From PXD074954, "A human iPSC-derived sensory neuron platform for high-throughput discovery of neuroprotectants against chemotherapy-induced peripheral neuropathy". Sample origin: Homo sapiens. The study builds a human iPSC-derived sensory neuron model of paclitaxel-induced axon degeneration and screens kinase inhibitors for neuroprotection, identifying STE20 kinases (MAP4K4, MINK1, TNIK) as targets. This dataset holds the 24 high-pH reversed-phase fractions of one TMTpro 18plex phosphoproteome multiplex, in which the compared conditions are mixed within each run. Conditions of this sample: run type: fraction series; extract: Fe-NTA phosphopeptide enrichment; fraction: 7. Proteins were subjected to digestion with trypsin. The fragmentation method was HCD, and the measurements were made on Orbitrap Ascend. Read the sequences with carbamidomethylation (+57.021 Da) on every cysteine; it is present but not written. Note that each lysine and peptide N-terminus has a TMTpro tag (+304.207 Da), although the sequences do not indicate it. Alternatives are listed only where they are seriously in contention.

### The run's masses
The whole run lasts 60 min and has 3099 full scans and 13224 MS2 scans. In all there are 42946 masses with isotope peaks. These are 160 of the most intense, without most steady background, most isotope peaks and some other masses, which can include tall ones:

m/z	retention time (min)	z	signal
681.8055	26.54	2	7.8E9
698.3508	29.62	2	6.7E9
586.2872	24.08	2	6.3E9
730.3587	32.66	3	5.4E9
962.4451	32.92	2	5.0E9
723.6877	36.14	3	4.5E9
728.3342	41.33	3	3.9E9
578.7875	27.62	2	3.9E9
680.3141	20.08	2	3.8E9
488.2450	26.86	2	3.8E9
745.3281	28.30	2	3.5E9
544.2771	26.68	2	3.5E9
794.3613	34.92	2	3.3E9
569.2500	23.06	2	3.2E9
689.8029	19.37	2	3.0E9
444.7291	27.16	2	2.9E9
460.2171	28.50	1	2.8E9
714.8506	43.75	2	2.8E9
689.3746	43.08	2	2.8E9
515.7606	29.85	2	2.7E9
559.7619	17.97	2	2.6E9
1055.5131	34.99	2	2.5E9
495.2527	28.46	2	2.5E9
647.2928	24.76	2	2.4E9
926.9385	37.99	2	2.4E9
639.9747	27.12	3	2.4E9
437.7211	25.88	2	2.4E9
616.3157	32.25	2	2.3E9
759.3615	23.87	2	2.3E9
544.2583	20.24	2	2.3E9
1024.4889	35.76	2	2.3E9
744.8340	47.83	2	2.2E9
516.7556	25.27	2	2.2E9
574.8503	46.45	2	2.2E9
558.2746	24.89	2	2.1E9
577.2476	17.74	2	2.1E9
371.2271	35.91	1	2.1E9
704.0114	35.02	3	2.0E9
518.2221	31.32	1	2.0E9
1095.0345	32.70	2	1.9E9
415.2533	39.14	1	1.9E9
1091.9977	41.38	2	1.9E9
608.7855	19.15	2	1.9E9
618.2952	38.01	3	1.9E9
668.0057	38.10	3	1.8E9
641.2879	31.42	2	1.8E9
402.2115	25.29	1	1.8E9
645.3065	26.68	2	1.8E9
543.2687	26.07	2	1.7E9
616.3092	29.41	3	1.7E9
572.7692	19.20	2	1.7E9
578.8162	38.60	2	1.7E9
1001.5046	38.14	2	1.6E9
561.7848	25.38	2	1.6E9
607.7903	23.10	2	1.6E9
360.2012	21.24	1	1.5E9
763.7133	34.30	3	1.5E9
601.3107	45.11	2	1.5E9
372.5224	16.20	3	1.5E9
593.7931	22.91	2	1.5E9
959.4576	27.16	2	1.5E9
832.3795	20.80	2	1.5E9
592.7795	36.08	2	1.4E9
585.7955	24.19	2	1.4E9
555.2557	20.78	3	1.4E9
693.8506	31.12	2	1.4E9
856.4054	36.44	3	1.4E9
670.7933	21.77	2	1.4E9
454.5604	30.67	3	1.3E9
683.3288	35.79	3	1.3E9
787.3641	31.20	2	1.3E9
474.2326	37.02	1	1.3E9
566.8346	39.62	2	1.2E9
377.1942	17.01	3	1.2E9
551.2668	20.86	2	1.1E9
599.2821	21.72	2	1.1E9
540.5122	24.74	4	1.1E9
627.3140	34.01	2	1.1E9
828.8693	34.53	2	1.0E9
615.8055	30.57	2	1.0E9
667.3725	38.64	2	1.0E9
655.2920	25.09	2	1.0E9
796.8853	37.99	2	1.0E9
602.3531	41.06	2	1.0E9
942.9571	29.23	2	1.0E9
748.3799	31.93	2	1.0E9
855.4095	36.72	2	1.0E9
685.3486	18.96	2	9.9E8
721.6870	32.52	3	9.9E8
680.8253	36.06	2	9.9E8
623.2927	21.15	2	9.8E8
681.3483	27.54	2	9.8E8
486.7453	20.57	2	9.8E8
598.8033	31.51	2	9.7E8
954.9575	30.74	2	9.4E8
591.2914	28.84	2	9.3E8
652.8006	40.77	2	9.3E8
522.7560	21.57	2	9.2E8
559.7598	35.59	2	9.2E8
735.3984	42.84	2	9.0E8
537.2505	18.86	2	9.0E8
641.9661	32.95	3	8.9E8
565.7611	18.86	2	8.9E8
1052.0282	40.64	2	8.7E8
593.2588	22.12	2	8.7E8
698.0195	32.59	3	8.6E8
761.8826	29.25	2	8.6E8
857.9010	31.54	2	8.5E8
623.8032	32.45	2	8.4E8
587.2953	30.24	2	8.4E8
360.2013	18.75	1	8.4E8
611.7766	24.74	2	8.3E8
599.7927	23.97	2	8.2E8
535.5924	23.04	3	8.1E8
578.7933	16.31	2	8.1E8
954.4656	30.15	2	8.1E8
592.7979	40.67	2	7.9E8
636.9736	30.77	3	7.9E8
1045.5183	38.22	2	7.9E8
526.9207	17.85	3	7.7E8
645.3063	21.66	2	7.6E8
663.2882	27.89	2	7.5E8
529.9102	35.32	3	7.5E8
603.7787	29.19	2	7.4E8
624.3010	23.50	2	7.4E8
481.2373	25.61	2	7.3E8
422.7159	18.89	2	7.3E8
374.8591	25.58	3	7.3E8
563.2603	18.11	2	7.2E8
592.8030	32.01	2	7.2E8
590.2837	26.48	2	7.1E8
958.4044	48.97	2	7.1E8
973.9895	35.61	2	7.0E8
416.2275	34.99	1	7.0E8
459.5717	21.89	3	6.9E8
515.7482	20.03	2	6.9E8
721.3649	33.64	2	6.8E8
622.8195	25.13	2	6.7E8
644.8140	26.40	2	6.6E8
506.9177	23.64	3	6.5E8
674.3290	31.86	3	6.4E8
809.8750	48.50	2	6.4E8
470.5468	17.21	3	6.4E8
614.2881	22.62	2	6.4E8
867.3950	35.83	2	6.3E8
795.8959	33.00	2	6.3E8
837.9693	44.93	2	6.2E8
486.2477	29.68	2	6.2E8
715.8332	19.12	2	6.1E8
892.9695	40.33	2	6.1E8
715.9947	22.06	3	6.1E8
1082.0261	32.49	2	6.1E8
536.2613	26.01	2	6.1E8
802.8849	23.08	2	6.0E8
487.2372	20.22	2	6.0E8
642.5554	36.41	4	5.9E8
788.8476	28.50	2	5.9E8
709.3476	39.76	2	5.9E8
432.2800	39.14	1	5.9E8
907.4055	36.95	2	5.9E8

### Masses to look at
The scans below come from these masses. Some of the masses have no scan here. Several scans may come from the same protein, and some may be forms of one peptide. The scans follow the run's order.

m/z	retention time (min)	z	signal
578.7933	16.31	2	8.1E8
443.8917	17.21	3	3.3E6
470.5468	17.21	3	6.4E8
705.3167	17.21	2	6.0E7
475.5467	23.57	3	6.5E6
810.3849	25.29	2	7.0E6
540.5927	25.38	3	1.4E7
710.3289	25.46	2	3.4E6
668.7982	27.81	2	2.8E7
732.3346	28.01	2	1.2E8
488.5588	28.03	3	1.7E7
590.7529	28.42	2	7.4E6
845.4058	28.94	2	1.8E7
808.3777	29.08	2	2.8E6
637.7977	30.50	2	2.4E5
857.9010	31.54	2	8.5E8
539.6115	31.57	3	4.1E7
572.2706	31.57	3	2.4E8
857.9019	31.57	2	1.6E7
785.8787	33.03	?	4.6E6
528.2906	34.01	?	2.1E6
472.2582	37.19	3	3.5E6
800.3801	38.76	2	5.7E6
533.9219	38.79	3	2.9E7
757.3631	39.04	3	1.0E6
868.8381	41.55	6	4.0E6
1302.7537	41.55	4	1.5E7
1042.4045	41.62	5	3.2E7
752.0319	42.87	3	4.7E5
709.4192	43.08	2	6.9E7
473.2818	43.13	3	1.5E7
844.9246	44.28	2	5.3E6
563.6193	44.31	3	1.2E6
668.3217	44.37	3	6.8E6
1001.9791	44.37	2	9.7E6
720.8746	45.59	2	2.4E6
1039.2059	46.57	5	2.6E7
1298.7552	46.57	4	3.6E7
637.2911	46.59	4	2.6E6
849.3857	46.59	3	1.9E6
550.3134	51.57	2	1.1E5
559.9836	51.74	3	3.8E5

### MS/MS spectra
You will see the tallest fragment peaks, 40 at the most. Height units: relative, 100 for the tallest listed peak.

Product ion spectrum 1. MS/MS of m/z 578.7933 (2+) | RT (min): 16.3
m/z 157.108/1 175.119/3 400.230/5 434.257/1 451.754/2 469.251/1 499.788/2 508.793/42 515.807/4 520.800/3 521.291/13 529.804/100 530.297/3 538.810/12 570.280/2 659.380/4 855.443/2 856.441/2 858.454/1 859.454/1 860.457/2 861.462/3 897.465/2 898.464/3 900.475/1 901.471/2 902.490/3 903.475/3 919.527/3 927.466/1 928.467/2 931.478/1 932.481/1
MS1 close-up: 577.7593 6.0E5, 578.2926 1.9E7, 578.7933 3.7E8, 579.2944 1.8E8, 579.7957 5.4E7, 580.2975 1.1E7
Candidate peptides:
1. ERPAS[+79.9663]GR (prob. 0.40)
Explained peaks: 157.108: y1-H2O, 175.119: y1, 434.257: b1, 469.251: y5-H3PO4, 529.804: precursor-H3PO4++, 570.280: precursor-NH3++

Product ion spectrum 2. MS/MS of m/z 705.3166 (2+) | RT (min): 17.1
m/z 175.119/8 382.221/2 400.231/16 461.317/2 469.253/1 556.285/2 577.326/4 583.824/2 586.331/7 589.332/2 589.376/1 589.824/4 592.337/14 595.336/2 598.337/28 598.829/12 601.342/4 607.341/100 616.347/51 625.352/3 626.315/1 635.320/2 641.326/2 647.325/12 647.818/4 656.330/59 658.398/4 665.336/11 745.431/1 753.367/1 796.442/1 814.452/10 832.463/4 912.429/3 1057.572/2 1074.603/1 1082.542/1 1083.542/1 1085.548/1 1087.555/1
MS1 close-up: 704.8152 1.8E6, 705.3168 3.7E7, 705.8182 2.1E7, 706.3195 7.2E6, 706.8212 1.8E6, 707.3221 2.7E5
Candidate peptides:
1. RGAS[+79.9663]SS[+79.9663]PQR (prob. 0.95)
Explained peaks: 175.119: y1, 382.221: y3-H2O, 400.231: y3, 461.317: b1, 469.253: y4-H3PO4, 556.285: y5-H3PO4, 589.376: b3, 656.330: precursor-H3PO4++, 658.398: b4-H3PO4, 745.431: b5-H3PO4, 912.429: b6-H3PO4

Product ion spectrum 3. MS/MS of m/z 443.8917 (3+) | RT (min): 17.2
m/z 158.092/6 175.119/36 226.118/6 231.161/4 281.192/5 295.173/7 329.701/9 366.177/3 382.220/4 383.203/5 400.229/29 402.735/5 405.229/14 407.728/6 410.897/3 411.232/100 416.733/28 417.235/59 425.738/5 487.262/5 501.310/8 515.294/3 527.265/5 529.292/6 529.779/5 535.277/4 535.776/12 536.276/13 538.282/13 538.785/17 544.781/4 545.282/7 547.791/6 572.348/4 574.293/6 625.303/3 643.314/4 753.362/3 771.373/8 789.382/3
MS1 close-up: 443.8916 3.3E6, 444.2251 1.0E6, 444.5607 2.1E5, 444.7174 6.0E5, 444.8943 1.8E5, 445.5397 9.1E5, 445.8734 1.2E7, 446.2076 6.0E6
Candidate peptides:
1. RGAS[+79.9663]SSPQR (prob. 0.98)
Explained peaks: 158.092: y1-NH3, 175.119: y1, 226.118: internal-PQ, 231.161: b1++, 329.701: b4-H3PO4++, 382.220: y3-H2O, 383.203: y3-NH3, 400.229: y3, 411.232: precursor-H3PO4+++, 416.733: b6-H3PO4++, 487.262: y4, 501.310: b2-NH3, 529.292: b8-H3PO4++, 572.348: b3-NH3, 574.293: y5, 643.314: y6-H3PO4, 771.373: y8-H3PO4

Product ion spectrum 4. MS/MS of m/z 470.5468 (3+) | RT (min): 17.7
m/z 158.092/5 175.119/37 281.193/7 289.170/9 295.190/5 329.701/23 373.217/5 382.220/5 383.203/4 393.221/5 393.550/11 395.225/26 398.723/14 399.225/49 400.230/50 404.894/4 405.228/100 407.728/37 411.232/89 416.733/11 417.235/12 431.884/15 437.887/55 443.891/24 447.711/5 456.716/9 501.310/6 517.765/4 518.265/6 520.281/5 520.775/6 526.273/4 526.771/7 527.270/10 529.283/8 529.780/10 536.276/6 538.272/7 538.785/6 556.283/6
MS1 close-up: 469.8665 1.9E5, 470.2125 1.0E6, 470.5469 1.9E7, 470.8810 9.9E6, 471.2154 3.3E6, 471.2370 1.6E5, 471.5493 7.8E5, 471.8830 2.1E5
Candidate peptides:
1. RGAS[+79.9663]SS[+79.9663]PQR (prob. 0.95)
Explained peaks: 158.092: y1-NH3, 175.119: y1, 295.190: b3++, 329.701: b4-H3PO4++, 373.217: b5-H3PO4++, 382.220: y3-H2O, 383.203: y3-NH3, 400.230: y3, 437.887: precursor-H3PO4+++, 456.716: b6-H3PO4++, 501.310: b2-NH3, 556.283: y5-H3PO4

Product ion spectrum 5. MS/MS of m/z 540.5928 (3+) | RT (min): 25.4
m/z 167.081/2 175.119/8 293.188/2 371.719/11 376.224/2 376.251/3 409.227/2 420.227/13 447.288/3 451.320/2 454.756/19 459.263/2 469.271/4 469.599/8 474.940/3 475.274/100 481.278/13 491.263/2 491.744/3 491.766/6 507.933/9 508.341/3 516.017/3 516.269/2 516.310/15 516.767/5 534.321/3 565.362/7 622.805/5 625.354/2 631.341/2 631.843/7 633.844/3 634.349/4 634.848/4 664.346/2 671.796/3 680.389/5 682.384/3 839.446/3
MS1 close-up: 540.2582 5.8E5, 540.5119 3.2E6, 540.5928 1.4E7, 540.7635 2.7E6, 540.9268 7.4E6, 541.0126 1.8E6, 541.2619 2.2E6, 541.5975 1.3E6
Candidate peptides:
1. AAS[+79.9663]PS[+79.9663]PQSVRR (prob. 0.95)
Explained peaks: 175.119: y1, 371.719: y6++, 376.251: b1, 447.288: b2, 454.756: y8-H3PO4++, 507.933: precursor-H3PO4+++, 516.310: b3-H3PO4

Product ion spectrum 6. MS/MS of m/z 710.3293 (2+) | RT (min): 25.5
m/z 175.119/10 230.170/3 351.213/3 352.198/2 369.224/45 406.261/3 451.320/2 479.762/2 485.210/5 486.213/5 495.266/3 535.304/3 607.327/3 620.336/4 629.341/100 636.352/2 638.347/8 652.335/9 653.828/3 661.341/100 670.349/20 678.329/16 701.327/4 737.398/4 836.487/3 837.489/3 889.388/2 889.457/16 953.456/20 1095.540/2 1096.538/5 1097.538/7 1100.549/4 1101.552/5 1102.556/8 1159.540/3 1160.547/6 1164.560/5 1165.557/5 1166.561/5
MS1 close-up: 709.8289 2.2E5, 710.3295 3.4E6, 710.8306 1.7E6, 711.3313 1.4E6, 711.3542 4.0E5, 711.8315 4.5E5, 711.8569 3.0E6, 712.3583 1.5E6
Candidate peptides:
1. TETTM[+15.9949]S[+79.9663]PPR (prob. 0.99)
Explained peaks: 175.119: y1, 351.213: y3-H2O, 352.198: y3-NH3, 369.224: y3, 406.261: b1, 535.304: b2, 636.352: b3, 661.341: precursor-H3PO4++, 678.329: precursor-CH4SO++, 701.327: precursor-H2O++, 737.398: b4, 953.456: b6-H3PO4

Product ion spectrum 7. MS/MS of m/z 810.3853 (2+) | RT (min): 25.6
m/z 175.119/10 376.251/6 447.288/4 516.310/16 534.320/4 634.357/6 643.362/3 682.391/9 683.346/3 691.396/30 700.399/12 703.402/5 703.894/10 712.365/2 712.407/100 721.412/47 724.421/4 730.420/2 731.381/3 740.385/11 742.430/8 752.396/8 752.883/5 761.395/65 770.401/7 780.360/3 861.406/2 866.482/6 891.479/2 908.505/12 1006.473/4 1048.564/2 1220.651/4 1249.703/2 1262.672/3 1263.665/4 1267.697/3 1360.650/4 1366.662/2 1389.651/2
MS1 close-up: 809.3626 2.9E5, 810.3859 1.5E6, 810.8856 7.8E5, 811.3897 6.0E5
The same neutral mass as scan 5, at another charge and at about the same time. The peaks in common include scan 5's b1, b2 and y1.
Candidate peptides:
1. AAS[+79.9663]PS[+79.9663]PQSVRR (prob. 0.70)
2. AAS[+79.9663]PSPQS[+79.9663]VRR (prob. 0.30)
Positional isomers that this scan does not fully resolve.
Explained peaks (first sequence): 175.119: y1, 376.251: b1, 447.288: b2, 516.310: b3-H3PO4, 724.421: y6-H2O, 742.430: y6, 761.395: precursor-H3PO4++, 780.360: b5-H3PO4, 908.505: y8-H3PO4, 1006.473: y8

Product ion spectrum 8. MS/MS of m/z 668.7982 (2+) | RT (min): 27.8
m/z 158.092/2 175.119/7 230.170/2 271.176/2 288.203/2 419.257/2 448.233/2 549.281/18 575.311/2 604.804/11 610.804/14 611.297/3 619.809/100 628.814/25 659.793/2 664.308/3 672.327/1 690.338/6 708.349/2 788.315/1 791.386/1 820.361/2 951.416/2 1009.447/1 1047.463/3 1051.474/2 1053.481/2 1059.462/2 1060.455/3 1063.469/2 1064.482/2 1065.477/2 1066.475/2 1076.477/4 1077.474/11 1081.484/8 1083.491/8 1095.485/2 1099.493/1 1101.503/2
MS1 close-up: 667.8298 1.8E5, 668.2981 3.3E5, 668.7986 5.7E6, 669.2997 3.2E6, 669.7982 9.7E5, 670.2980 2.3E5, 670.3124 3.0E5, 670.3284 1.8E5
Candidate peptides:
1. NS[+79.9663]SDTCLR (prob. 0.55)
2. NSS[+79.9663]DTCLR (prob. 0.45)
Positional isomers that this scan does not fully resolve.
Explained peaks (first sequence): 158.092: y1-NH3, 175.119: y1, 271.176: y2-NH3, 288.203: y2, 419.257: b1, 448.233: y3, 549.281: y4, 575.311: b3-H3PO4, 619.809: precursor-H3PO4++, 659.793: precursor-H2O++, 664.308: y5, 690.338: b4-H3PO4, 788.315: b4, 791.386: b5-H3PO4, 820.361: y7-H3PO4, 951.416: b6-H3PO4

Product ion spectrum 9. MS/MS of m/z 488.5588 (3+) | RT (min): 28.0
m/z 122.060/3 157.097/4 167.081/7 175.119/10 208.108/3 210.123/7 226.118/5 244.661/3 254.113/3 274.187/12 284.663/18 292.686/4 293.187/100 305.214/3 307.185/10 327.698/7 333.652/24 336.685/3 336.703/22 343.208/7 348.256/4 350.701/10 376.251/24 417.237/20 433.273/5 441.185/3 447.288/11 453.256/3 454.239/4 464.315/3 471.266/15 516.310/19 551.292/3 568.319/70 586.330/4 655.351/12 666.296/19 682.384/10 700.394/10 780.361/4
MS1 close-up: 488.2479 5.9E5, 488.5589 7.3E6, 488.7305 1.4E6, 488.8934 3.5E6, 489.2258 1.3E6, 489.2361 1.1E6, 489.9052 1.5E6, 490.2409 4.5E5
Compared with scan 5, the neutral mass is about 156.10 Da lighter. Recurring here: scan 5's b1, b2 and y1.
Candidate peptides:
1. AAS[+79.9663]PSPQS[+79.9663]VR (prob. 0.99)
Explained peaks: 175.119: y1, 226.118: internal-PQ, 274.187: y2, 284.663: y5-H3PO4++, 305.214: tag ion, 333.652: y5++, 343.208: y3-H3PO4, 348.256: a1, 376.251: b1, 441.185: y3, 447.288: b2, 471.266: y4-H3PO4, 516.310: b3-H3PO4, 568.319: y5-H3PO4, 655.351: y6-H3PO4, 666.296: y5, 700.394: b5-H3PO4, 780.361: b5-H2O

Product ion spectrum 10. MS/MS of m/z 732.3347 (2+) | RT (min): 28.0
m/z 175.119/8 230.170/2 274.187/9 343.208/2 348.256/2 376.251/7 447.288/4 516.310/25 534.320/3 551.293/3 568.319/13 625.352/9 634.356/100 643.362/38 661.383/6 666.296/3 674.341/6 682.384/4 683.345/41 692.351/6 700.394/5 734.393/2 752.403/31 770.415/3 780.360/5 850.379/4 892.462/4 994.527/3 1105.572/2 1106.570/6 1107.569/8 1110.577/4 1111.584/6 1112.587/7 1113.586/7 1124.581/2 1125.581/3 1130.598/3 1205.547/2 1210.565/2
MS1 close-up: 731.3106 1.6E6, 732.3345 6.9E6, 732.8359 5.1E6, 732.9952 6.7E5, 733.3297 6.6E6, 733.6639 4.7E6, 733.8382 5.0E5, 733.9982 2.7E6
Same neutral mass as scan 9, in a different charge state and at about the same time. Shared peaks include that scan's b1, b2, y1, y2 and y5.
Candidate peptides:
1. AAS[+79.9663]PSPQS[+79.9663]VR (prob. 0.99)
Explained peaks: 175.119: y1, 274.187: y2, 343.208: y3-H3PO4, 348.256: a1, 376.251: b1, 447.288: b2, 516.310: b3-H3PO4, 568.319: y5-H3PO4, 666.296: y5, 683.345: precursor-H3PO4++, 700.394: b5-H3PO4, 752.403: y7-H3PO4, 780.360: b5-H2O, 850.379: y7

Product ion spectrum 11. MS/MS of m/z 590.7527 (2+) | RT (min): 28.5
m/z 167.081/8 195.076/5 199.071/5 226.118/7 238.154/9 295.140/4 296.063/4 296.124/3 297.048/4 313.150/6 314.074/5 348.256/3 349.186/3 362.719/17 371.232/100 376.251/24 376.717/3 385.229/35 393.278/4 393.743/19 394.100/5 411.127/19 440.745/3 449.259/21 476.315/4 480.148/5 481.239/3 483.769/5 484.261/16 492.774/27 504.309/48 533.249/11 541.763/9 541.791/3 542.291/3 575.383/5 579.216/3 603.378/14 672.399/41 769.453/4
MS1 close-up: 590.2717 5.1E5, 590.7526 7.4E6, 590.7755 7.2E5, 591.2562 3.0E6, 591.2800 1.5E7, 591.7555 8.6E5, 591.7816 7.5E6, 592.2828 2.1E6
Candidate peptides:
1. AQVS[+79.9663]PQS[+79.9663] (prob. 0.99)
Explained peaks: 296.063: y2-H2O, 297.048: y2-NH3, 313.150: y3-H3PO4, 314.074: y2, 348.256: a1, 376.251: b1, 394.100: y3-NH3, 411.127: y3, 476.315: a2, 480.148: y4-H3PO4, 504.309: b2, 541.763: precursor-H3PO4++, 575.383: a3, 579.216: y5-H3PO4, 603.378: b3, 672.399: b4-H3PO4, 769.453: b5-H3PO4

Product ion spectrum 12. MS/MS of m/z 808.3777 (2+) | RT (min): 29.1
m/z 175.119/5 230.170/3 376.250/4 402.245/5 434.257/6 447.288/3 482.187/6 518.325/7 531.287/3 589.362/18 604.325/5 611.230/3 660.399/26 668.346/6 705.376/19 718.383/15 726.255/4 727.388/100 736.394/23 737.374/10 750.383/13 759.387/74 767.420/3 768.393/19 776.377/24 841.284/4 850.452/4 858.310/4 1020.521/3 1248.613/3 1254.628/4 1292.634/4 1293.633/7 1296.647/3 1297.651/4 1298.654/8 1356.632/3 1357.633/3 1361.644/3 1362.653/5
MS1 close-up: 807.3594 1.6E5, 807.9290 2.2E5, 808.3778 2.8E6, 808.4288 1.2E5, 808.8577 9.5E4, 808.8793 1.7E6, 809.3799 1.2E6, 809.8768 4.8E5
Candidate peptides:
1. ETS[+79.9663]M[+15.9949]VHELNR (prob. 0.60)
2. ET[+79.9663]SM[+15.9949]VHELNR (prob. 0.35)
Positional isomers that this scan does not fully resolve.
Explained peaks (first sequence): 175.119: y1, 402.245: y3, 434.257: b1, 531.287: y4, 604.325: b3-H3PO4, 668.346: y5, 750.383: y6-NH3, 759.387: precursor-H3PO4++, 767.420: y6, 776.377: precursor-CH4SO++, 850.452: y7-CH4SO

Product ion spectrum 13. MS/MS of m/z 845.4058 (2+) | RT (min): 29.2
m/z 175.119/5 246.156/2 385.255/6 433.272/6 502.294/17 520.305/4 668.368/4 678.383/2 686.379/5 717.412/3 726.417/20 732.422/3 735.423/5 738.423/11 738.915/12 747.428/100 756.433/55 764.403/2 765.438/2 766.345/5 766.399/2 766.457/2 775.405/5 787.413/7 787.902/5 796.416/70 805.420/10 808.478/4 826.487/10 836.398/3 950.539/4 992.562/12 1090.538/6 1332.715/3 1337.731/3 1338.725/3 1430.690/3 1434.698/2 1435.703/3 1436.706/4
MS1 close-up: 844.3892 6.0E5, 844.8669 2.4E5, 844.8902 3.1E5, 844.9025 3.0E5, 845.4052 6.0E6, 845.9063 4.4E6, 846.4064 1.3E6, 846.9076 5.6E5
Candidate peptides:
1. QS[+79.9663]PS[+79.9663]PSTRPIR (prob. 0.55)
2. QS[+79.9663]PSPS[+79.9663]TRPIR (prob. 0.25)
3. QS[+79.9663]PSPST[+79.9663]RPIR (prob. 0.10)
Positional isomers that this scan does not fully resolve.
Explained peaks (first sequence): 175.119: y1, 385.255: y3, 433.272: b1, 502.294: b2-H3PO4, 766.345: b4-H3PO4, 796.416: precursor-H3PO4++, 808.478: y7-H2O, 826.487: y7, 836.398: precursor-H2O++, 992.562: y9-H3PO4, 1090.538: y9

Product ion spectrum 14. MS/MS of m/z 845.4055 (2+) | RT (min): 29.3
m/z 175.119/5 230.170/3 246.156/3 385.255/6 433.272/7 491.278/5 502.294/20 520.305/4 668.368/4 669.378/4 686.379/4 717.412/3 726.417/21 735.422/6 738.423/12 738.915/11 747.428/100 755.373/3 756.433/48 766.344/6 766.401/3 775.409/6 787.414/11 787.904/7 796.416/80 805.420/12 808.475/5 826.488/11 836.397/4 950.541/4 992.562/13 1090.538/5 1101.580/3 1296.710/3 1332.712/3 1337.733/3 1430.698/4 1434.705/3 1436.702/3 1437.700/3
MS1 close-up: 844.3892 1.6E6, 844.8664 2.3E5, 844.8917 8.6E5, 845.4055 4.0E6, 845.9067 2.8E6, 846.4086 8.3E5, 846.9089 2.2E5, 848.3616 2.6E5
Candidate peptides:
1. QS[+79.9663]PS[+79.9663]PSTRPIR (prob. 0.55)
2. QS[+79.9663]PSPS[+79.9663]TRPIR (prob. 0.25)
3. QS[+79.9663]PSPST[+79.9663]RPIR (prob. 0.10)
Positional isomers that this scan does not fully resolve.
Explained peaks (first sequence): 175.119: y1, 385.255: y3, 433.272: b1, 502.294: b2-H3PO4, 766.344: b4-H3PO4, 796.416: precursor-H3PO4++, 808.475: y7-H2O, 826.488: y7, 836.397: precursor-H2O++, 992.562: y9-H3PO4, 1090.538: y9

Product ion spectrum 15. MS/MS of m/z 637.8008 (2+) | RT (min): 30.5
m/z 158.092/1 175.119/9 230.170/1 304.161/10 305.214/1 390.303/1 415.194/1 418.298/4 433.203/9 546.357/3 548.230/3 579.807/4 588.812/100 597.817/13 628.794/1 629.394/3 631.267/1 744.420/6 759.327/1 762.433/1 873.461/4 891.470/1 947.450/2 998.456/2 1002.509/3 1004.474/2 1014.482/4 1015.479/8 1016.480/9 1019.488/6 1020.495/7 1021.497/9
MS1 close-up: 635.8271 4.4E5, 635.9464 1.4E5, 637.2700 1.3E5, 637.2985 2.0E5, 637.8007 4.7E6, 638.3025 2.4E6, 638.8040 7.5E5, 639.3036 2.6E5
Candidate peptides:
1. LQT[+79.9663]DEER (prob. 0.99)
Explained peaks: 158.092: y1-NH3, 175.119: y1, 304.161: y2, 305.214: tag ion, 390.303: a1, 415.194: y3-H2O, 418.298: b1, 433.203: y3, 546.357: b2, 548.230: y4, 588.812: precursor-H3PO4++, 628.794: precursor-H2O++, 629.394: b3-H3PO4, 631.267: y5-H3PO4, 744.420: b4-H3PO4, 759.327: y6-H3PO4, 873.461: b5-H3PO4, 1002.509: b6-H3PO4

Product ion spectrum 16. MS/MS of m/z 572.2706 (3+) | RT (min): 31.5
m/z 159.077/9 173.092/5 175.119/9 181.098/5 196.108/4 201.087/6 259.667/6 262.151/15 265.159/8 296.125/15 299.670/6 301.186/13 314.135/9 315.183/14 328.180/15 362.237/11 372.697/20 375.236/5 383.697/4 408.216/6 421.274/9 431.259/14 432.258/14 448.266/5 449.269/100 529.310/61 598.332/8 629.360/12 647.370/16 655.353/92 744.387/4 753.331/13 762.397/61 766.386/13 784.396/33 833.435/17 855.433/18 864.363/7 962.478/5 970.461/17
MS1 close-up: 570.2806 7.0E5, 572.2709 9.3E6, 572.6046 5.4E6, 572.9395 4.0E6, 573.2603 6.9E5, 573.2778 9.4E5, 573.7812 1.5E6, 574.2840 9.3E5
Candidate peptides:
1. GSPTDAEGS[+79.9663]PGLSR (prob. 0.99)
Explained peaks: 173.092: internal-AE-CO, 175.119: y1, 201.087: internal-AE, 262.151: y2, 265.159: y5++, 296.125: internal-PTD-H2O, 299.670: y6-H3PO4++, 314.135: internal-PTD, 328.180: y7-H3PO4++, 362.237: b1, 375.236: y3, 421.274: a2, 431.259: b2-H2O, 432.258: y4, 449.269: b2, 529.310: y5, 598.332: y6-H3PO4, 629.360: b4-H2O, 647.370: b4, 655.353: y7-H3PO4, 744.387: b5-H2O, 753.331: y7, 762.397: b5, 784.396: y8-H3PO4, 833.435: b6, 855.433: y9-H3PO4, 864.363: y8-H2O, 962.478: b7, 970.461: y10-H3PO4

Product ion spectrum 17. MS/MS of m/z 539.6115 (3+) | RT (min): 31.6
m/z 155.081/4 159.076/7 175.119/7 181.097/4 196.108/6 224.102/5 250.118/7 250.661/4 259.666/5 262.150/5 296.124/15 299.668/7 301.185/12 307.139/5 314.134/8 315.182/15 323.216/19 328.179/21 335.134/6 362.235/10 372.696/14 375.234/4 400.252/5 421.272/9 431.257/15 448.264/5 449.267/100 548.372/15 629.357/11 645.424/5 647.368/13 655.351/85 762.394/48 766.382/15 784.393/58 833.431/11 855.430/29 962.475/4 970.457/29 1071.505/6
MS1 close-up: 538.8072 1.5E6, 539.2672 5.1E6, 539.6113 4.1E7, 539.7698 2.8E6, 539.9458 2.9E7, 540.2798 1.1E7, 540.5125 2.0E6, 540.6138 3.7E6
Compared with scan 16, this peptide measures about 97.98 Da lighter. Shared peaks include scan 16's b2, b4, b5, b6, b7, y1, y2 and y3. Moved by the same mass: that scan's y7 to 655.351.
Candidate peptides:
1. GSPTDAEGS[-18.0106]PGLSR (prob. 0.85)
Explained peaks: 155.081: internal-PG, 175.119: y1, 224.102: internal-GS[-18.0106]P, 262.150: y2, 296.124: internal-PTD-H2O, 299.668: y6++, 314.134: internal-PTD, 328.179: y7++, 362.235: b1, 375.234: y3, 421.272: a2, 431.257: b2-H2O, 449.267: b2, 629.357: b4-H2O, 647.368: b4, 655.351: y7, 762.394: b5, 766.382: y8-H2O, 784.393: y8, 833.431: b6, 855.430: y9, 962.475: b7, 970.457: y10, 1071.505: y11

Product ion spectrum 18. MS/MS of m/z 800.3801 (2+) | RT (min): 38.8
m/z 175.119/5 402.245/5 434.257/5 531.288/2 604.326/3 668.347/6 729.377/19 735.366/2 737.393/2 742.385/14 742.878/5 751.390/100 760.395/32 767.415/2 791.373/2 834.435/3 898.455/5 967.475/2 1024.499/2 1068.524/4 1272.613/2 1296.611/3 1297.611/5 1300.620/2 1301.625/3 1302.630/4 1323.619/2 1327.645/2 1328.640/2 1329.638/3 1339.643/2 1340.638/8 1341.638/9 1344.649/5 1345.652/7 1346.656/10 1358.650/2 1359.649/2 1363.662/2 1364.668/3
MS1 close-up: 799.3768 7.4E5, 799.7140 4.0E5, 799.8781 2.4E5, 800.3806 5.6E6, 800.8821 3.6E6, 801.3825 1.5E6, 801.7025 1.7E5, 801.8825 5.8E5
Candidate peptides:
1. ETS[+79.9663]MVHELNR (prob. 0.85)
2. ET[+79.9663]SMVHELNR (prob. 0.10)
Positional isomers that this scan does not fully resolve.
Explained peaks (first sequence): 175.119: y1, 402.245: y3, 434.257: b1, 531.288: y4, 604.326: b3-H3PO4, 668.347: y5, 735.366: b4-H3PO4, 751.390: precursor-H3PO4++, 767.415: y6, 791.373: precursor-H2O++, 834.435: b5-H3PO4, 898.455: y7, 967.475: y8-H3PO4, 1068.524: y9-H3PO4

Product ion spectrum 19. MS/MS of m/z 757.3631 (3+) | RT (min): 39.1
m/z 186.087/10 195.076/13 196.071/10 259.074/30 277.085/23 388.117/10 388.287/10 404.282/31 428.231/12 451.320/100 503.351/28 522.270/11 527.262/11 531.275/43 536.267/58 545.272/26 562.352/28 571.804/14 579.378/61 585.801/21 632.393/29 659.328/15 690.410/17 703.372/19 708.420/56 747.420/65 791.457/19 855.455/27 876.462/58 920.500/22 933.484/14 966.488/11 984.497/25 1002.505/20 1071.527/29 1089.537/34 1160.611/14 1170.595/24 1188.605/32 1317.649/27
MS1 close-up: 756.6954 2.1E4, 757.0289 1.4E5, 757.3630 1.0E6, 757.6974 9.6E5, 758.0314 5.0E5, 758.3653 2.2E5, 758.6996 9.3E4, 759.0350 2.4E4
Candidate peptides:
1. VVEDEGS[+79.9663]SVEM[+15.9949]EQK (prob. 0.85)
2. VVEDEGSS[+79.9663]VEM[+15.9949]EQK (prob. 0.15)
Positional isomers that this scan does not fully resolve.
Explained peaks (first sequence): 259.074: internal-EM[+15.9949]-H2O, 277.085: internal-EM[+15.9949], 404.282: b1, 428.231: y4++, 451.320: y1, 503.351: b2, 562.352: y2-NH3, 579.378: y2, 585.801: y7++, 632.393: b3, 690.410: y3-H2O, 708.420: y3, 747.420: b4, 791.457: y4-CH4SO, 855.455: y4, 876.462: b5, 920.500: y5-CH4SO, 933.484: b6, 966.488: y5-H2O, 984.497: y5, 1002.505: b7-H3PO4, 1089.537: b8-H3PO4, 1170.595: y7, 1188.605: b9-H3PO4, 1317.649: b10-H3PO4

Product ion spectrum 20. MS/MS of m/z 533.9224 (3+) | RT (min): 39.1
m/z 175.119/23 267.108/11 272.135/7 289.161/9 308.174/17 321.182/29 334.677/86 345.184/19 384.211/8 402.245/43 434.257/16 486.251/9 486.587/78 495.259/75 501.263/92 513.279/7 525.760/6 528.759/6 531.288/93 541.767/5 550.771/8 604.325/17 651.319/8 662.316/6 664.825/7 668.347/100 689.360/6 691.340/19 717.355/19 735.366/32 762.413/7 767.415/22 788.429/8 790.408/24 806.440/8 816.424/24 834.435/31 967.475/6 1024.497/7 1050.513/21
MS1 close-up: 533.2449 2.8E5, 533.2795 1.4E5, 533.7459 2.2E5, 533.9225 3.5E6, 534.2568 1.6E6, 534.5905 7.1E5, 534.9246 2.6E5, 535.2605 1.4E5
Same neutral mass as scan 18, in a different charge state and at about the same time. Shared peaks include scan 18's b1, y1, y3, y4, y5 and y6.
Candidate peptides:
1. ETS[+79.9663]MVHELNR (prob. 0.75)
2. ET[+79.9663]SMVHELNR (prob. 0.25)
Positional isomers that this scan does not fully resolve.
Explained peaks (first sequence): 175.119: y1, 267.108: internal-HE, 272.135: y2-NH3, 289.161: y2, 334.677: y5++, 384.211: y6++, 402.245: y3, 434.257: b1, 486.251: b6-H3PO4++, 501.263: precursor-H3PO4+++, 513.279: y4-H2O, 531.288: y4, 550.771: b7-H3PO4++, 604.325: b3-H3PO4, 651.319: y5-NH3, 668.347: y5, 735.366: b4-H3PO4, 767.415: y6, 834.435: b5-H3PO4, 967.475: y8-H3PO4

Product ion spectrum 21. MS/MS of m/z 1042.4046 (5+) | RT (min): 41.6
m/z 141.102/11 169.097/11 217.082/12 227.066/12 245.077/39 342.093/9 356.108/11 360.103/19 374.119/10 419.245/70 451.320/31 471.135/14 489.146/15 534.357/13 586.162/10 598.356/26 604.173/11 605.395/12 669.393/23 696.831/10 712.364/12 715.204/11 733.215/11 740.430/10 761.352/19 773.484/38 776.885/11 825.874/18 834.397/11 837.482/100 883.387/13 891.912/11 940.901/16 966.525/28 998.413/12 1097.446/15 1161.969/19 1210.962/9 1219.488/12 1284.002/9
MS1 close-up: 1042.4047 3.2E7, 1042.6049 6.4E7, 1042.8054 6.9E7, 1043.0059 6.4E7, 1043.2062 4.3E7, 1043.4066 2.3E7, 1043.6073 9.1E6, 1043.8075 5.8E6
Candidate peptides:
1. KEDS[+79.9663]DEEEDDDS[+79.9663]EEDEEDDEDEDEDEDEIEPAAM[+15.9949]K (prob. 0.90)
Explained peaks: 141.102: internal-PA-CO, 169.097: internal-PA, 217.082: internal-ED-CO, 227.066: internal-ED-H2O, 245.077: internal-ED, 342.093: internal-EDD-H2O, 356.108: internal-DEE-H2O, 360.103: internal-EDD, 374.119: internal-DEE, 419.245: y5++, 451.320: y1, 489.146: internal-EEDD, 534.357: y2-CH4SO, 598.356: y2, 605.395: y3-CH4SO, 669.393: y3, 696.831: b6++, 712.364: b7-H3PO4++, 740.430: y4, 761.352: b7++, 773.484: y5-CH4SO, 776.885: b8-H3PO4++, 825.874: b8++, 834.397: b9-H3PO4++, 837.482: y5, 883.387: b9++, 891.912: b10-H3PO4++, 940.901: b10++, 966.525: y6, 998.413: b11++, 1097.446: b13-H3PO4++, 1161.969: b14-H3PO4++, 1210.962: b14++, 1219.488: b15-H3PO4++, 1284.002: b16-H3PO4++

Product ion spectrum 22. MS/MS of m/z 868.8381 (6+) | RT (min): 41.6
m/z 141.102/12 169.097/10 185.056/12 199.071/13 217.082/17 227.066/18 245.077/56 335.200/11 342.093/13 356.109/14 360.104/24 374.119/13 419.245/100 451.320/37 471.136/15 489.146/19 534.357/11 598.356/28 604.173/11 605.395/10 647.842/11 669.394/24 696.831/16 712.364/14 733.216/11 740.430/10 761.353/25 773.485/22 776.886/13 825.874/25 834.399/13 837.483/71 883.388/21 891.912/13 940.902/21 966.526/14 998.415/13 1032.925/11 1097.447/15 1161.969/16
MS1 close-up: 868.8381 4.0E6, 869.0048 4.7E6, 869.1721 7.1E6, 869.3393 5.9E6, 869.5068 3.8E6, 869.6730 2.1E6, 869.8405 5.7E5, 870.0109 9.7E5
Same neutral mass as scan 21, at another charge and at about the same time. The peaks in common include that scan's b11++, y1, y2, y3, y4, y5, y5++ and y6.
Candidate peptides:
1. KEDS[+79.9663]DEEEDDDS[+79.9663]EEDEEDDEDEDEDEDEIEPAAM[+15.9949]K (prob. 0.90)
Explained peaks: 141.102: internal-PA-CO, 169.097: internal-PA, 217.082: internal-ED-CO, 227.066: internal-ED-H2O, 245.077: internal-ED, 335.200: y3++, 342.093: internal-EDD-H2O, 356.109: internal-DEE-H2O, 360.104: internal-EDD, 374.119: internal-DEE, 419.245: y5++, 451.320: y1, 489.146: internal-EEDD, 534.357: y2-CH4SO, 598.356: y2, 605.395: y3-CH4SO, 647.842: b6-H3PO4++, 669.394: y3, 696.831: b6++, 712.364: b7-H3PO4++, 740.430: y4, 761.353: b7++, 773.485: y5-CH4SO, 776.886: b8-H3PO4++, 825.874: b8++, 834.399: b9-H3PO4++, 837.483: y5, 883.388: b9++, 891.912: b10-H3PO4++, 940.902: b10++, 966.526: y6, 998.415: b11++, 1032.925: b12-H3PO4++, 1097.447: b13-H3PO4++, 1161.969: b14-H3PO4++

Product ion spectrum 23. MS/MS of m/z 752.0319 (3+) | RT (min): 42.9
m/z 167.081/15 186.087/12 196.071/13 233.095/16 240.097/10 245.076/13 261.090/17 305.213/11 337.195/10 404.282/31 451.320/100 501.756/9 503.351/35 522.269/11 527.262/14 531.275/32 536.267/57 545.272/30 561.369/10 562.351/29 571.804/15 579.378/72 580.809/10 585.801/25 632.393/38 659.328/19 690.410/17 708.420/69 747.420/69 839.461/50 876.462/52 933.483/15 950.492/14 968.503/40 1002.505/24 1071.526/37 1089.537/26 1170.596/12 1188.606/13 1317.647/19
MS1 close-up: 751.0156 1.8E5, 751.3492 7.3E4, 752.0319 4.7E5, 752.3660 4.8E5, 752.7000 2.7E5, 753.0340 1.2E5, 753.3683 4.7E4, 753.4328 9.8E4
Relative to scan 19, the neutral mass is about 15.99 Da lighter. Shared peaks include that scan's b2, b3, b4, b5, b6, y1, y2 and y3. Shifted by that mass: that scan's y4 to 839.461, y5 to 968.503.
Candidate peptides:
1. VVEDEGS[+79.9663]SVEMEQK (prob. 0.90)
2. VVEDEGSS[+79.9663]VEMEQK (prob. 0.10)
Positional isomers that this scan does not fully resolve.
Explained peaks (first sequence): 233.095: internal-EM-CO, 245.076: internal-ED, 261.090: internal-EM, 305.213: tag ion, 404.282: b1, 451.320: y1, 503.351: b2, 561.369: y2-H2O, 562.351: y2-NH3, 579.378: y2, 632.393: b3, 690.410: y3-H2O, 708.420: y3, 747.420: b4, 839.461: y4, 876.462: b5, 933.483: b6, 950.492: y5-H2O, 968.503: y5, 1002.505: b7-H3PO4, 1089.537: b8-H3PO4, 1188.606: b9-H3PO4, 1317.647: b10-H3PO4

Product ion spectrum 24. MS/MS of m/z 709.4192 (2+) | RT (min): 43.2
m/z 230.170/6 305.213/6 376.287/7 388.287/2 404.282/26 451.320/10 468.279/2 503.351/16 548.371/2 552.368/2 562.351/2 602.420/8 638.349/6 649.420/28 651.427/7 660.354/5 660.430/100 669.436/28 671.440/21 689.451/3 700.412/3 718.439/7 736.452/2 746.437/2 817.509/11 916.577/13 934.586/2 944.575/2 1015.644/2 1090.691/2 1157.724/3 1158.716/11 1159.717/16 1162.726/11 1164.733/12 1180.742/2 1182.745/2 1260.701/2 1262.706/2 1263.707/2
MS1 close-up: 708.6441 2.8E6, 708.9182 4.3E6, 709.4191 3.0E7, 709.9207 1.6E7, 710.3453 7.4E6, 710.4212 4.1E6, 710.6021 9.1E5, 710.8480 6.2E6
Candidate peptides:
1. VVVS[+79.9663]PTK (prob. 0.99)
Explained peaks: 305.213: tag ion, 376.287: a1, 404.282: b1, 451.320: y1, 503.351: b2, 552.368: y2, 602.420: b3, 649.420: y3, 660.430: precursor-H3PO4++, 671.440: b4-H3PO4, 700.412: precursor-H2O++, 718.439: y4-H3PO4, 817.509: y5-H3PO4, 916.577: y6-H3PO4

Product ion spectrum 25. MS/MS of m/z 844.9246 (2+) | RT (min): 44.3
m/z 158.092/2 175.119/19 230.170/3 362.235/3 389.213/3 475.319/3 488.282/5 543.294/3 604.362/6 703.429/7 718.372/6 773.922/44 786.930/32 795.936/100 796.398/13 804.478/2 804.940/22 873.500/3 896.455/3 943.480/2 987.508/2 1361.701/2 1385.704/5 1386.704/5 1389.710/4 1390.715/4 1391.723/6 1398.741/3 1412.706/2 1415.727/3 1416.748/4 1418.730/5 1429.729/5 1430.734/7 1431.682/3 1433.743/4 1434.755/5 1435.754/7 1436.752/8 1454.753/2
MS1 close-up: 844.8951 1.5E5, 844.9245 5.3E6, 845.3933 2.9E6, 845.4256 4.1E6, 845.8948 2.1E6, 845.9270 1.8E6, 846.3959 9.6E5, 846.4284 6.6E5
Candidate peptides:
1. GLEVTS[+79.9663]TEVVDR (prob. 0.95)
Explained peaks: 158.092: y1-NH3, 175.119: y1, 362.235: b1, 389.213: y3, 475.319: b2, 488.282: y4, 604.362: b3, 703.429: b4, 718.372: y6, 795.936: precursor-H3PO4++, 804.478: b5, 873.500: b6-H3PO4, 987.508: y9-H3PO4, 1416.748: b11-H3PO4

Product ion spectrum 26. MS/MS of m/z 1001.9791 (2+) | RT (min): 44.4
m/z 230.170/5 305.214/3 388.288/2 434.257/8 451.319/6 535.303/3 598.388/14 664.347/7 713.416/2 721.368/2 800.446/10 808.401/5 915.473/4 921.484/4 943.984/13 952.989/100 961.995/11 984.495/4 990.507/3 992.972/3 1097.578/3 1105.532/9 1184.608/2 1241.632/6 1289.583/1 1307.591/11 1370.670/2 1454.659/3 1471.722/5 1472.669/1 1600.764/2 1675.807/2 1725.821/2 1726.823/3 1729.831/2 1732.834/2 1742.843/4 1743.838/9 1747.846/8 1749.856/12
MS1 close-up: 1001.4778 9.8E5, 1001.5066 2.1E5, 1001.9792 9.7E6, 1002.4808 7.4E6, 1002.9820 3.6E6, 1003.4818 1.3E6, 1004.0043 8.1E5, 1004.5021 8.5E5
Candidate peptides:
1. ETEGSLS[+79.9663]DSDFK (prob. 0.99)
Explained peaks: 305.214: tag ion, 434.257: b1, 451.319: y1, 535.303: b2, 598.388: y2, 664.347: b3, 713.416: y3, 721.368: b4, 800.446: y4, 808.401: b5, 915.473: y5, 921.484: b6, 952.989: precursor-H3PO4++, 984.495: y6-H3PO4, 990.507: b7-H3PO4, 992.972: precursor-H2O++, 1097.578: y7-H3PO4, 1105.532: b8-H3PO4, 1184.608: y8-H3PO4, 1241.632: y9-H3PO4, 1307.591: b10-H3PO4, 1370.670: y10-H3PO4, 1454.659: b11-H3PO4, 1471.722: y11-H3PO4

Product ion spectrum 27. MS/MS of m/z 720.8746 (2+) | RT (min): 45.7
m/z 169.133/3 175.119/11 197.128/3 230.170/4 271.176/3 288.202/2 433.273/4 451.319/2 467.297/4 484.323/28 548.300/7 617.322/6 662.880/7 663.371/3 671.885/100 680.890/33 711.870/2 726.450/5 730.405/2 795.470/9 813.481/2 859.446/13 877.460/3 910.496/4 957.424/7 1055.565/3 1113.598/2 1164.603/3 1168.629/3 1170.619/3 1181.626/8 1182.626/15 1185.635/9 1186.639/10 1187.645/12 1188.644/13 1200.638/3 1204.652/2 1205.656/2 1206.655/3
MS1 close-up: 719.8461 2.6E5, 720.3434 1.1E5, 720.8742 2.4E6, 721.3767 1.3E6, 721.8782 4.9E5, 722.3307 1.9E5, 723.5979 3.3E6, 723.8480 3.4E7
Candidate peptides:
1. QDS[+79.9663]LEPVLR (prob. 0.99)
Explained peaks: 169.133: internal-PV-CO, 175.119: y1, 197.128: internal-PV, 271.176: y2-NH3, 288.202: y2, 433.273: b1, 467.297: y4-NH3, 484.323: y4, 548.300: b2, 617.322: b3-H3PO4, 671.885: precursor-H3PO4++, 711.870: precursor-H2O++, 726.450: y6, 730.405: b4-H3PO4, 795.470: y7-H3PO4, 859.446: b5-H3PO4, 910.496: y8-H3PO4, 957.424: b5, 1055.565: b7-H3PO4

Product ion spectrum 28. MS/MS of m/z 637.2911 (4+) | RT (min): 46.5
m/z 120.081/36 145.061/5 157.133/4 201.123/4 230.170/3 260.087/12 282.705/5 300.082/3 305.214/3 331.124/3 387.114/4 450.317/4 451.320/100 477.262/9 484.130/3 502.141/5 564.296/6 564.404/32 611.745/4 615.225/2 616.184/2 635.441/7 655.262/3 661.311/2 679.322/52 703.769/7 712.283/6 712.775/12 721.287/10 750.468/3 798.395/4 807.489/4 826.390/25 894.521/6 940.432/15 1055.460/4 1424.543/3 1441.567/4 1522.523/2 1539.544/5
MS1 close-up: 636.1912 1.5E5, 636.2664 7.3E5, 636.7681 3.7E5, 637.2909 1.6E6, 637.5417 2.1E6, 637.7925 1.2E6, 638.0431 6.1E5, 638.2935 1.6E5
Candidate peptides:
1. GDSDFNDSDS[+79.9663]DISGDALK (prob. 0.55)
2. GDSDFNDS[+79.9663]DSDISGDALK (prob. 0.45)
Positional isomers that this scan does not fully resolve.
Explained peaks (first sequence): 120.081: imm(F), 145.061: internal-SG, 201.123: internal-IS, 260.087: internal-SGD, 282.705: y2++, 305.214: tag ion, 331.124: internal-SGDA, 451.320: y1, 477.262: b2, 564.296: b3, 564.404: y2, 635.441: y3, 661.311: b4-H2O, 679.322: b4, 750.468: y4, 798.395: a5, 807.489: y5, 826.390: b5, 894.521: y6, 940.432: b6, 1055.460: b7, 1441.567: b11-H3PO4, 1522.523: b11-NH3, 1539.544: b11

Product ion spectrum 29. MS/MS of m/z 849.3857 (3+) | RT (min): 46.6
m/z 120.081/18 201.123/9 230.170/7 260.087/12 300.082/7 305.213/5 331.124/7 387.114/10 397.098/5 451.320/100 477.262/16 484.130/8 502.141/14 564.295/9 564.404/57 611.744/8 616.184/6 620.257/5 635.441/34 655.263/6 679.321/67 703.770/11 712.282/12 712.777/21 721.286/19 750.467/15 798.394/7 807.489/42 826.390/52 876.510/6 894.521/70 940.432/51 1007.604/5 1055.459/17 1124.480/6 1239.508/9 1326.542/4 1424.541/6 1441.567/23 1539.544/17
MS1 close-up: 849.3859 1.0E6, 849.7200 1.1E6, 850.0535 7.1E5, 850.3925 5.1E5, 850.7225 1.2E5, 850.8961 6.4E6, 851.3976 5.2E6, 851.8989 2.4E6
Candidate peptides:
1. GDSDFNDS[+79.9663]DSDISGDALK (prob. 0.95)
2. GDSDFNDSDS[+79.9663]DISGDALK (prob. 0.05)
Positional isomers that this scan does not fully resolve.
Explained peaks (first sequence): 120.081: imm(F), 201.123: internal-IS, 260.087: internal-SGD, 305.213: tag ion, 331.124: internal-SGDA, 451.320: y1, 477.262: b2, 564.295: b3, 564.404: y2, 635.441: y3, 679.321: b4, 750.467: y4, 798.394: a5, 807.489: y5, 826.390: b5, 876.510: y6-H2O, 894.521: y6, 940.432: b6, 1007.604: y7, 1055.459: b7, 1124.480: b8-H3PO4, 1239.508: b9-H3PO4, 1326.542: b10-H3PO4, 1441.567: b11-H3PO4, 1539.544: b11

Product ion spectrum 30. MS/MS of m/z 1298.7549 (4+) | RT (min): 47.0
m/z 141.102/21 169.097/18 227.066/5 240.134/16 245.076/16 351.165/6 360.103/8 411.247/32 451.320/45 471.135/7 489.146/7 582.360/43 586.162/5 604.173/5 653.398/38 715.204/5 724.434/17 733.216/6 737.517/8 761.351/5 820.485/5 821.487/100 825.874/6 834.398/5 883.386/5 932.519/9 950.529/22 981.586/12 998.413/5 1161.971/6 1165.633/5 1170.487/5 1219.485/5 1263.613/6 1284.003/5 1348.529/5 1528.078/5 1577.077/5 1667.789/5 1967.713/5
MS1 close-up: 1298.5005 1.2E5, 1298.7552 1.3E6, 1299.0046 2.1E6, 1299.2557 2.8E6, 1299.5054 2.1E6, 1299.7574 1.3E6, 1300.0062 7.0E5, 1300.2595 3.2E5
Compared with scan 22, the neutral mass is about 15.99 Da lighter. Recurring here: scan 22's b7++, b8++, b9++, b11++ and y1. Moved by the same mass, divided by the ion's charge: scan 22's y2 to 582.360, y3 to 653.398, y4 to 724.434, y5 to 821.487, y5++ to 411.247.
Candidate peptides:
1. KEDS[+79.9663]DEEEDDDS[+79.9663]EEDEEDDEDEDEDEDEIEPAAMK (prob. 0.99)
Explained peaks: 141.102: internal-PA-CO, 169.097: internal-PA, 227.066: internal-ED-H2O, 240.134: internal-PAA, 245.076: internal-ED, 360.103: internal-EDD, 411.247: y5++, 451.320: y1, 489.146: internal-EEDD, 582.360: y2, 653.398: y3, 724.434: y4, 737.517: b1, 761.351: b7++, 821.487: y5, 825.874: b8++, 834.398: b9-H3PO4++, 883.386: b9++, 932.519: y6-H2O, 950.529: y6, 981.586: b3, 998.413: b11++, 1161.971: b14-H3PO4++, 1165.633: b5-H3PO4, 1219.485: b15-H3PO4++, 1263.613: b5, 1284.003: b16-H3PO4++, 1348.529: b17-H3PO4++, 1528.078: b20-H3PO4++, 1667.789: b9-H3PO4

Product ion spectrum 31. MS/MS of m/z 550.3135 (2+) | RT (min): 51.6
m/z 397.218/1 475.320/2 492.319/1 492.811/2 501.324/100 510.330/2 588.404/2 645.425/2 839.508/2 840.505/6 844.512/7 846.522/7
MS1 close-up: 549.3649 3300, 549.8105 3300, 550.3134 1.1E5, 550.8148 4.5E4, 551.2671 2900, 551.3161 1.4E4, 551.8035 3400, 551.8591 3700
Candidate peptides:
1. GILGLS[+79.9663]R (prob. 0.90)
Explained peaks: 475.320: b2, 501.324: precursor-H3PO4++, 588.404: b3, 645.425: b4

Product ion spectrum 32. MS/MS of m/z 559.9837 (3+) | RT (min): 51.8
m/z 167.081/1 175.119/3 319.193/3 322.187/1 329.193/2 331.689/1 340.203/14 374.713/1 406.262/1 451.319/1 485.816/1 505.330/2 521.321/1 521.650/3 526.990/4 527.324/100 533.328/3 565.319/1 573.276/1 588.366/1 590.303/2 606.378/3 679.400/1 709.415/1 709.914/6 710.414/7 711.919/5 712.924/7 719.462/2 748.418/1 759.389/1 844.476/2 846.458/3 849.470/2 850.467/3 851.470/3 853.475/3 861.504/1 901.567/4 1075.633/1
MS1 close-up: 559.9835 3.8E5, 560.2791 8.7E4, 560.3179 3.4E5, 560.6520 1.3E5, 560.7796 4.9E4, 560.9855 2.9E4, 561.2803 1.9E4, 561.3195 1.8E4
Candidate peptides:
1. TVTLLS[+79.9663]PPRPGR (prob. 0.99)
Explained peaks: 175.119: y1, 329.193: y3, 331.689: y6-NH3++, 340.203: y6++, 374.713: y7-H3PO4++, 406.262: b1, 505.330: b2, 527.324: precursor-H3PO4+++, 565.319: y5-NH3, 588.366: b3-H2O, 606.378: b3, 679.400: y6, 719.462: b4, 748.418: y7-H3PO4, 861.504: y8-H3PO4, 901.567: b6-H3PO4, 1075.633: y10-H3PO4

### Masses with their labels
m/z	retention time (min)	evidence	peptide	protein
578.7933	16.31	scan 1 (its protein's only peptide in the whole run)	ERPAS[+79.9663]GR (only a guess)	KATNIP, if the peptide is right (rests on one peptide)
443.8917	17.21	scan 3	RGAS[+79.9663]SSPQR	SRRM1
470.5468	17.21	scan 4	RGAS[+79.9663]SS[+79.9663]PQR	SRRM1
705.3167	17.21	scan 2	RGAS[+79.9663]SS[+79.9663]PQR	SRRM1
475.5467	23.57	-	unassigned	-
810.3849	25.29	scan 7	AAS[+79.9663]PS[+79.9663]PQSVRR (site uncertain)	SRRM1
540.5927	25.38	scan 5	AAS[+79.9663]PS[+79.9663]PQSVRR	SRRM1
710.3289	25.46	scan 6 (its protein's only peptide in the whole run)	TETTM[+15.9949]S[+79.9663]PPR	ZNF646 (rests on one peptide)
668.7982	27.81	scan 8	NS[+79.9663]SDTCLR (site uncertain)	TBC1D22B
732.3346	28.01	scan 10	AAS[+79.9663]PSPQS[+79.9663]VR	SRRM1
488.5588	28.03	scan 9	AAS[+79.9663]PSPQS[+79.9663]VR	SRRM1
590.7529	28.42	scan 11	AQVS[+79.9663]PQS[+79.9663]	SRRM1
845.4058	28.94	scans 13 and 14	QS[+79.9663]PS[+79.9663]PSTRPIR (site uncertain)	SRRM1
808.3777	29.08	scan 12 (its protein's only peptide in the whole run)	ETS[+79.9663]M[+15.9949]VHELNR (site uncertain)	SEC61A1 (rests on one peptide)
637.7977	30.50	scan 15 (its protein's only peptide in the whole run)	LQT[+79.9663]DEER	UBN2 (rests on one peptide)
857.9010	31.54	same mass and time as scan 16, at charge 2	GSPTDAEGS[+79.9663]PGLSR	ARHGEF40
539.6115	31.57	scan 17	GSPTDAEGS[-18.0106]PGLSR	ARHGEF40
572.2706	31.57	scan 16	GSPTDAEGS[+79.9663]PGLSR	ARHGEF40
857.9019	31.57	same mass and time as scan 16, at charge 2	GSPTDAEGS[+79.9663]PGLSR	ARHGEF40
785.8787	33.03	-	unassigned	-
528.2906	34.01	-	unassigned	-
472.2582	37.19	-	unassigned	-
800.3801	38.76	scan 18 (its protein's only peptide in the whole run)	ETS[+79.9663]MVHELNR (site uncertain)	SEC61A1 (rests on one peptide)
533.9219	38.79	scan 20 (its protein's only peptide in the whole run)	ETS[+79.9663]MVHELNR (site uncertain)	SEC61A1 (rests on one peptide)
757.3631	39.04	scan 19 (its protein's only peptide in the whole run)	VVEDEGS[+79.9663]SVEM[+15.9949]EQK (site uncertain)	CCDC82 (rests on one peptide)
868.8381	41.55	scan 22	KEDS[+79.9663]DEEEDDDS[+79.9663]EEDEEDDEDEDEDEDEIEPAAM[+15.9949]K	NCL
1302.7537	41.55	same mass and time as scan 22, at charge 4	KEDS[+79.9663]DEEEDDDS[+79.9663]EEDEEDDEDEDEDEDEIEPAAM[+15.9949]K	NCL
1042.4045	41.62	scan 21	KEDS[+79.9663]DEEEDDDS[+79.9663]EEDEEDDEDEDEDEDEIEPAAM[+15.9949]K	NCL
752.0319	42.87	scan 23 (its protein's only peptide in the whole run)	VVEDEGS[+79.9663]SVEMEQK (site uncertain)	CCDC82 (rests on one peptide)
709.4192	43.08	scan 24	VVVS[+79.9663]PTK	NCL
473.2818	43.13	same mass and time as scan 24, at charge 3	VVVS[+79.9663]PTK	NCL
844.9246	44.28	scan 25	GLEVTS[+79.9663]TEVVDR	ARHGEF40
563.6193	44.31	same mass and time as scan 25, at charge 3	GLEVTS[+79.9663]TEVVDR	ARHGEF40
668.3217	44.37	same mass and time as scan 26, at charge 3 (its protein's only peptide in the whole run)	ETEGSLS[+79.9663]DSDFK	IRX5 (rests on one peptide)
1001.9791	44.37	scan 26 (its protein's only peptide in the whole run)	ETEGSLS[+79.9663]DSDFK	IRX5 (rests on one peptide)
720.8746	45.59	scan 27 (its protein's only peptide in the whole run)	QDS[+79.9663]LEPVLR	TSC22D3 (rests on one peptide)
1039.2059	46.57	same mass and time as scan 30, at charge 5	KEDS[+79.9663]DEEEDDDS[+79.9663]EEDEEDDEDEDEDEDEIEPAAMK	NCL
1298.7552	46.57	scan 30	KEDS[+79.9663]DEEEDDDS[+79.9663]EEDEEDDEDEDEDEDEIEPAAMK	NCL
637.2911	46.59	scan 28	GDSDFNDSDS[+79.9663]DISGDALK (site uncertain)	PCDH8
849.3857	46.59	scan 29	GDSDFNDS[+79.9663]DSDISGDALK (site uncertain)	PCDH8
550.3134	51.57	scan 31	GILGLS[+79.9663]R	ARHGEF40
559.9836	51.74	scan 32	TVTLLS[+79.9663]PPRPGR	PCDH8

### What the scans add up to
- Scans 2, 3, 4, 5, 7, 9, 10, 11, 13 and 14: 5 peptides of Serine/arginine repetitive matrix protein 1 (SRRM1, Q8IYB3). These scans cover residues 702-710, 712-722, 736-746 and 898-904 of its 904 residues.
- Scans 16, 17, 25 and 31: 3 peptides of Rho guanine nucleotide exchange factor 40 (ARHGEF40, Q8TER5). These scans cover residues 254-267, 1039-1050 and 1499-1505 of its 1519 residues.
- Scans 21, 22, 24 and 30: 2 peptides of Nucleolin (NCL, P19338). These scans cover residues 64-70 and 142-176 of its 710 residues.
- Scans 28, 29 and 32: 2 peptides of Protocadherin-8 (PCDH8, O95206). These scans cover residues 920-937 and 1029-1040 of its 1070 residues.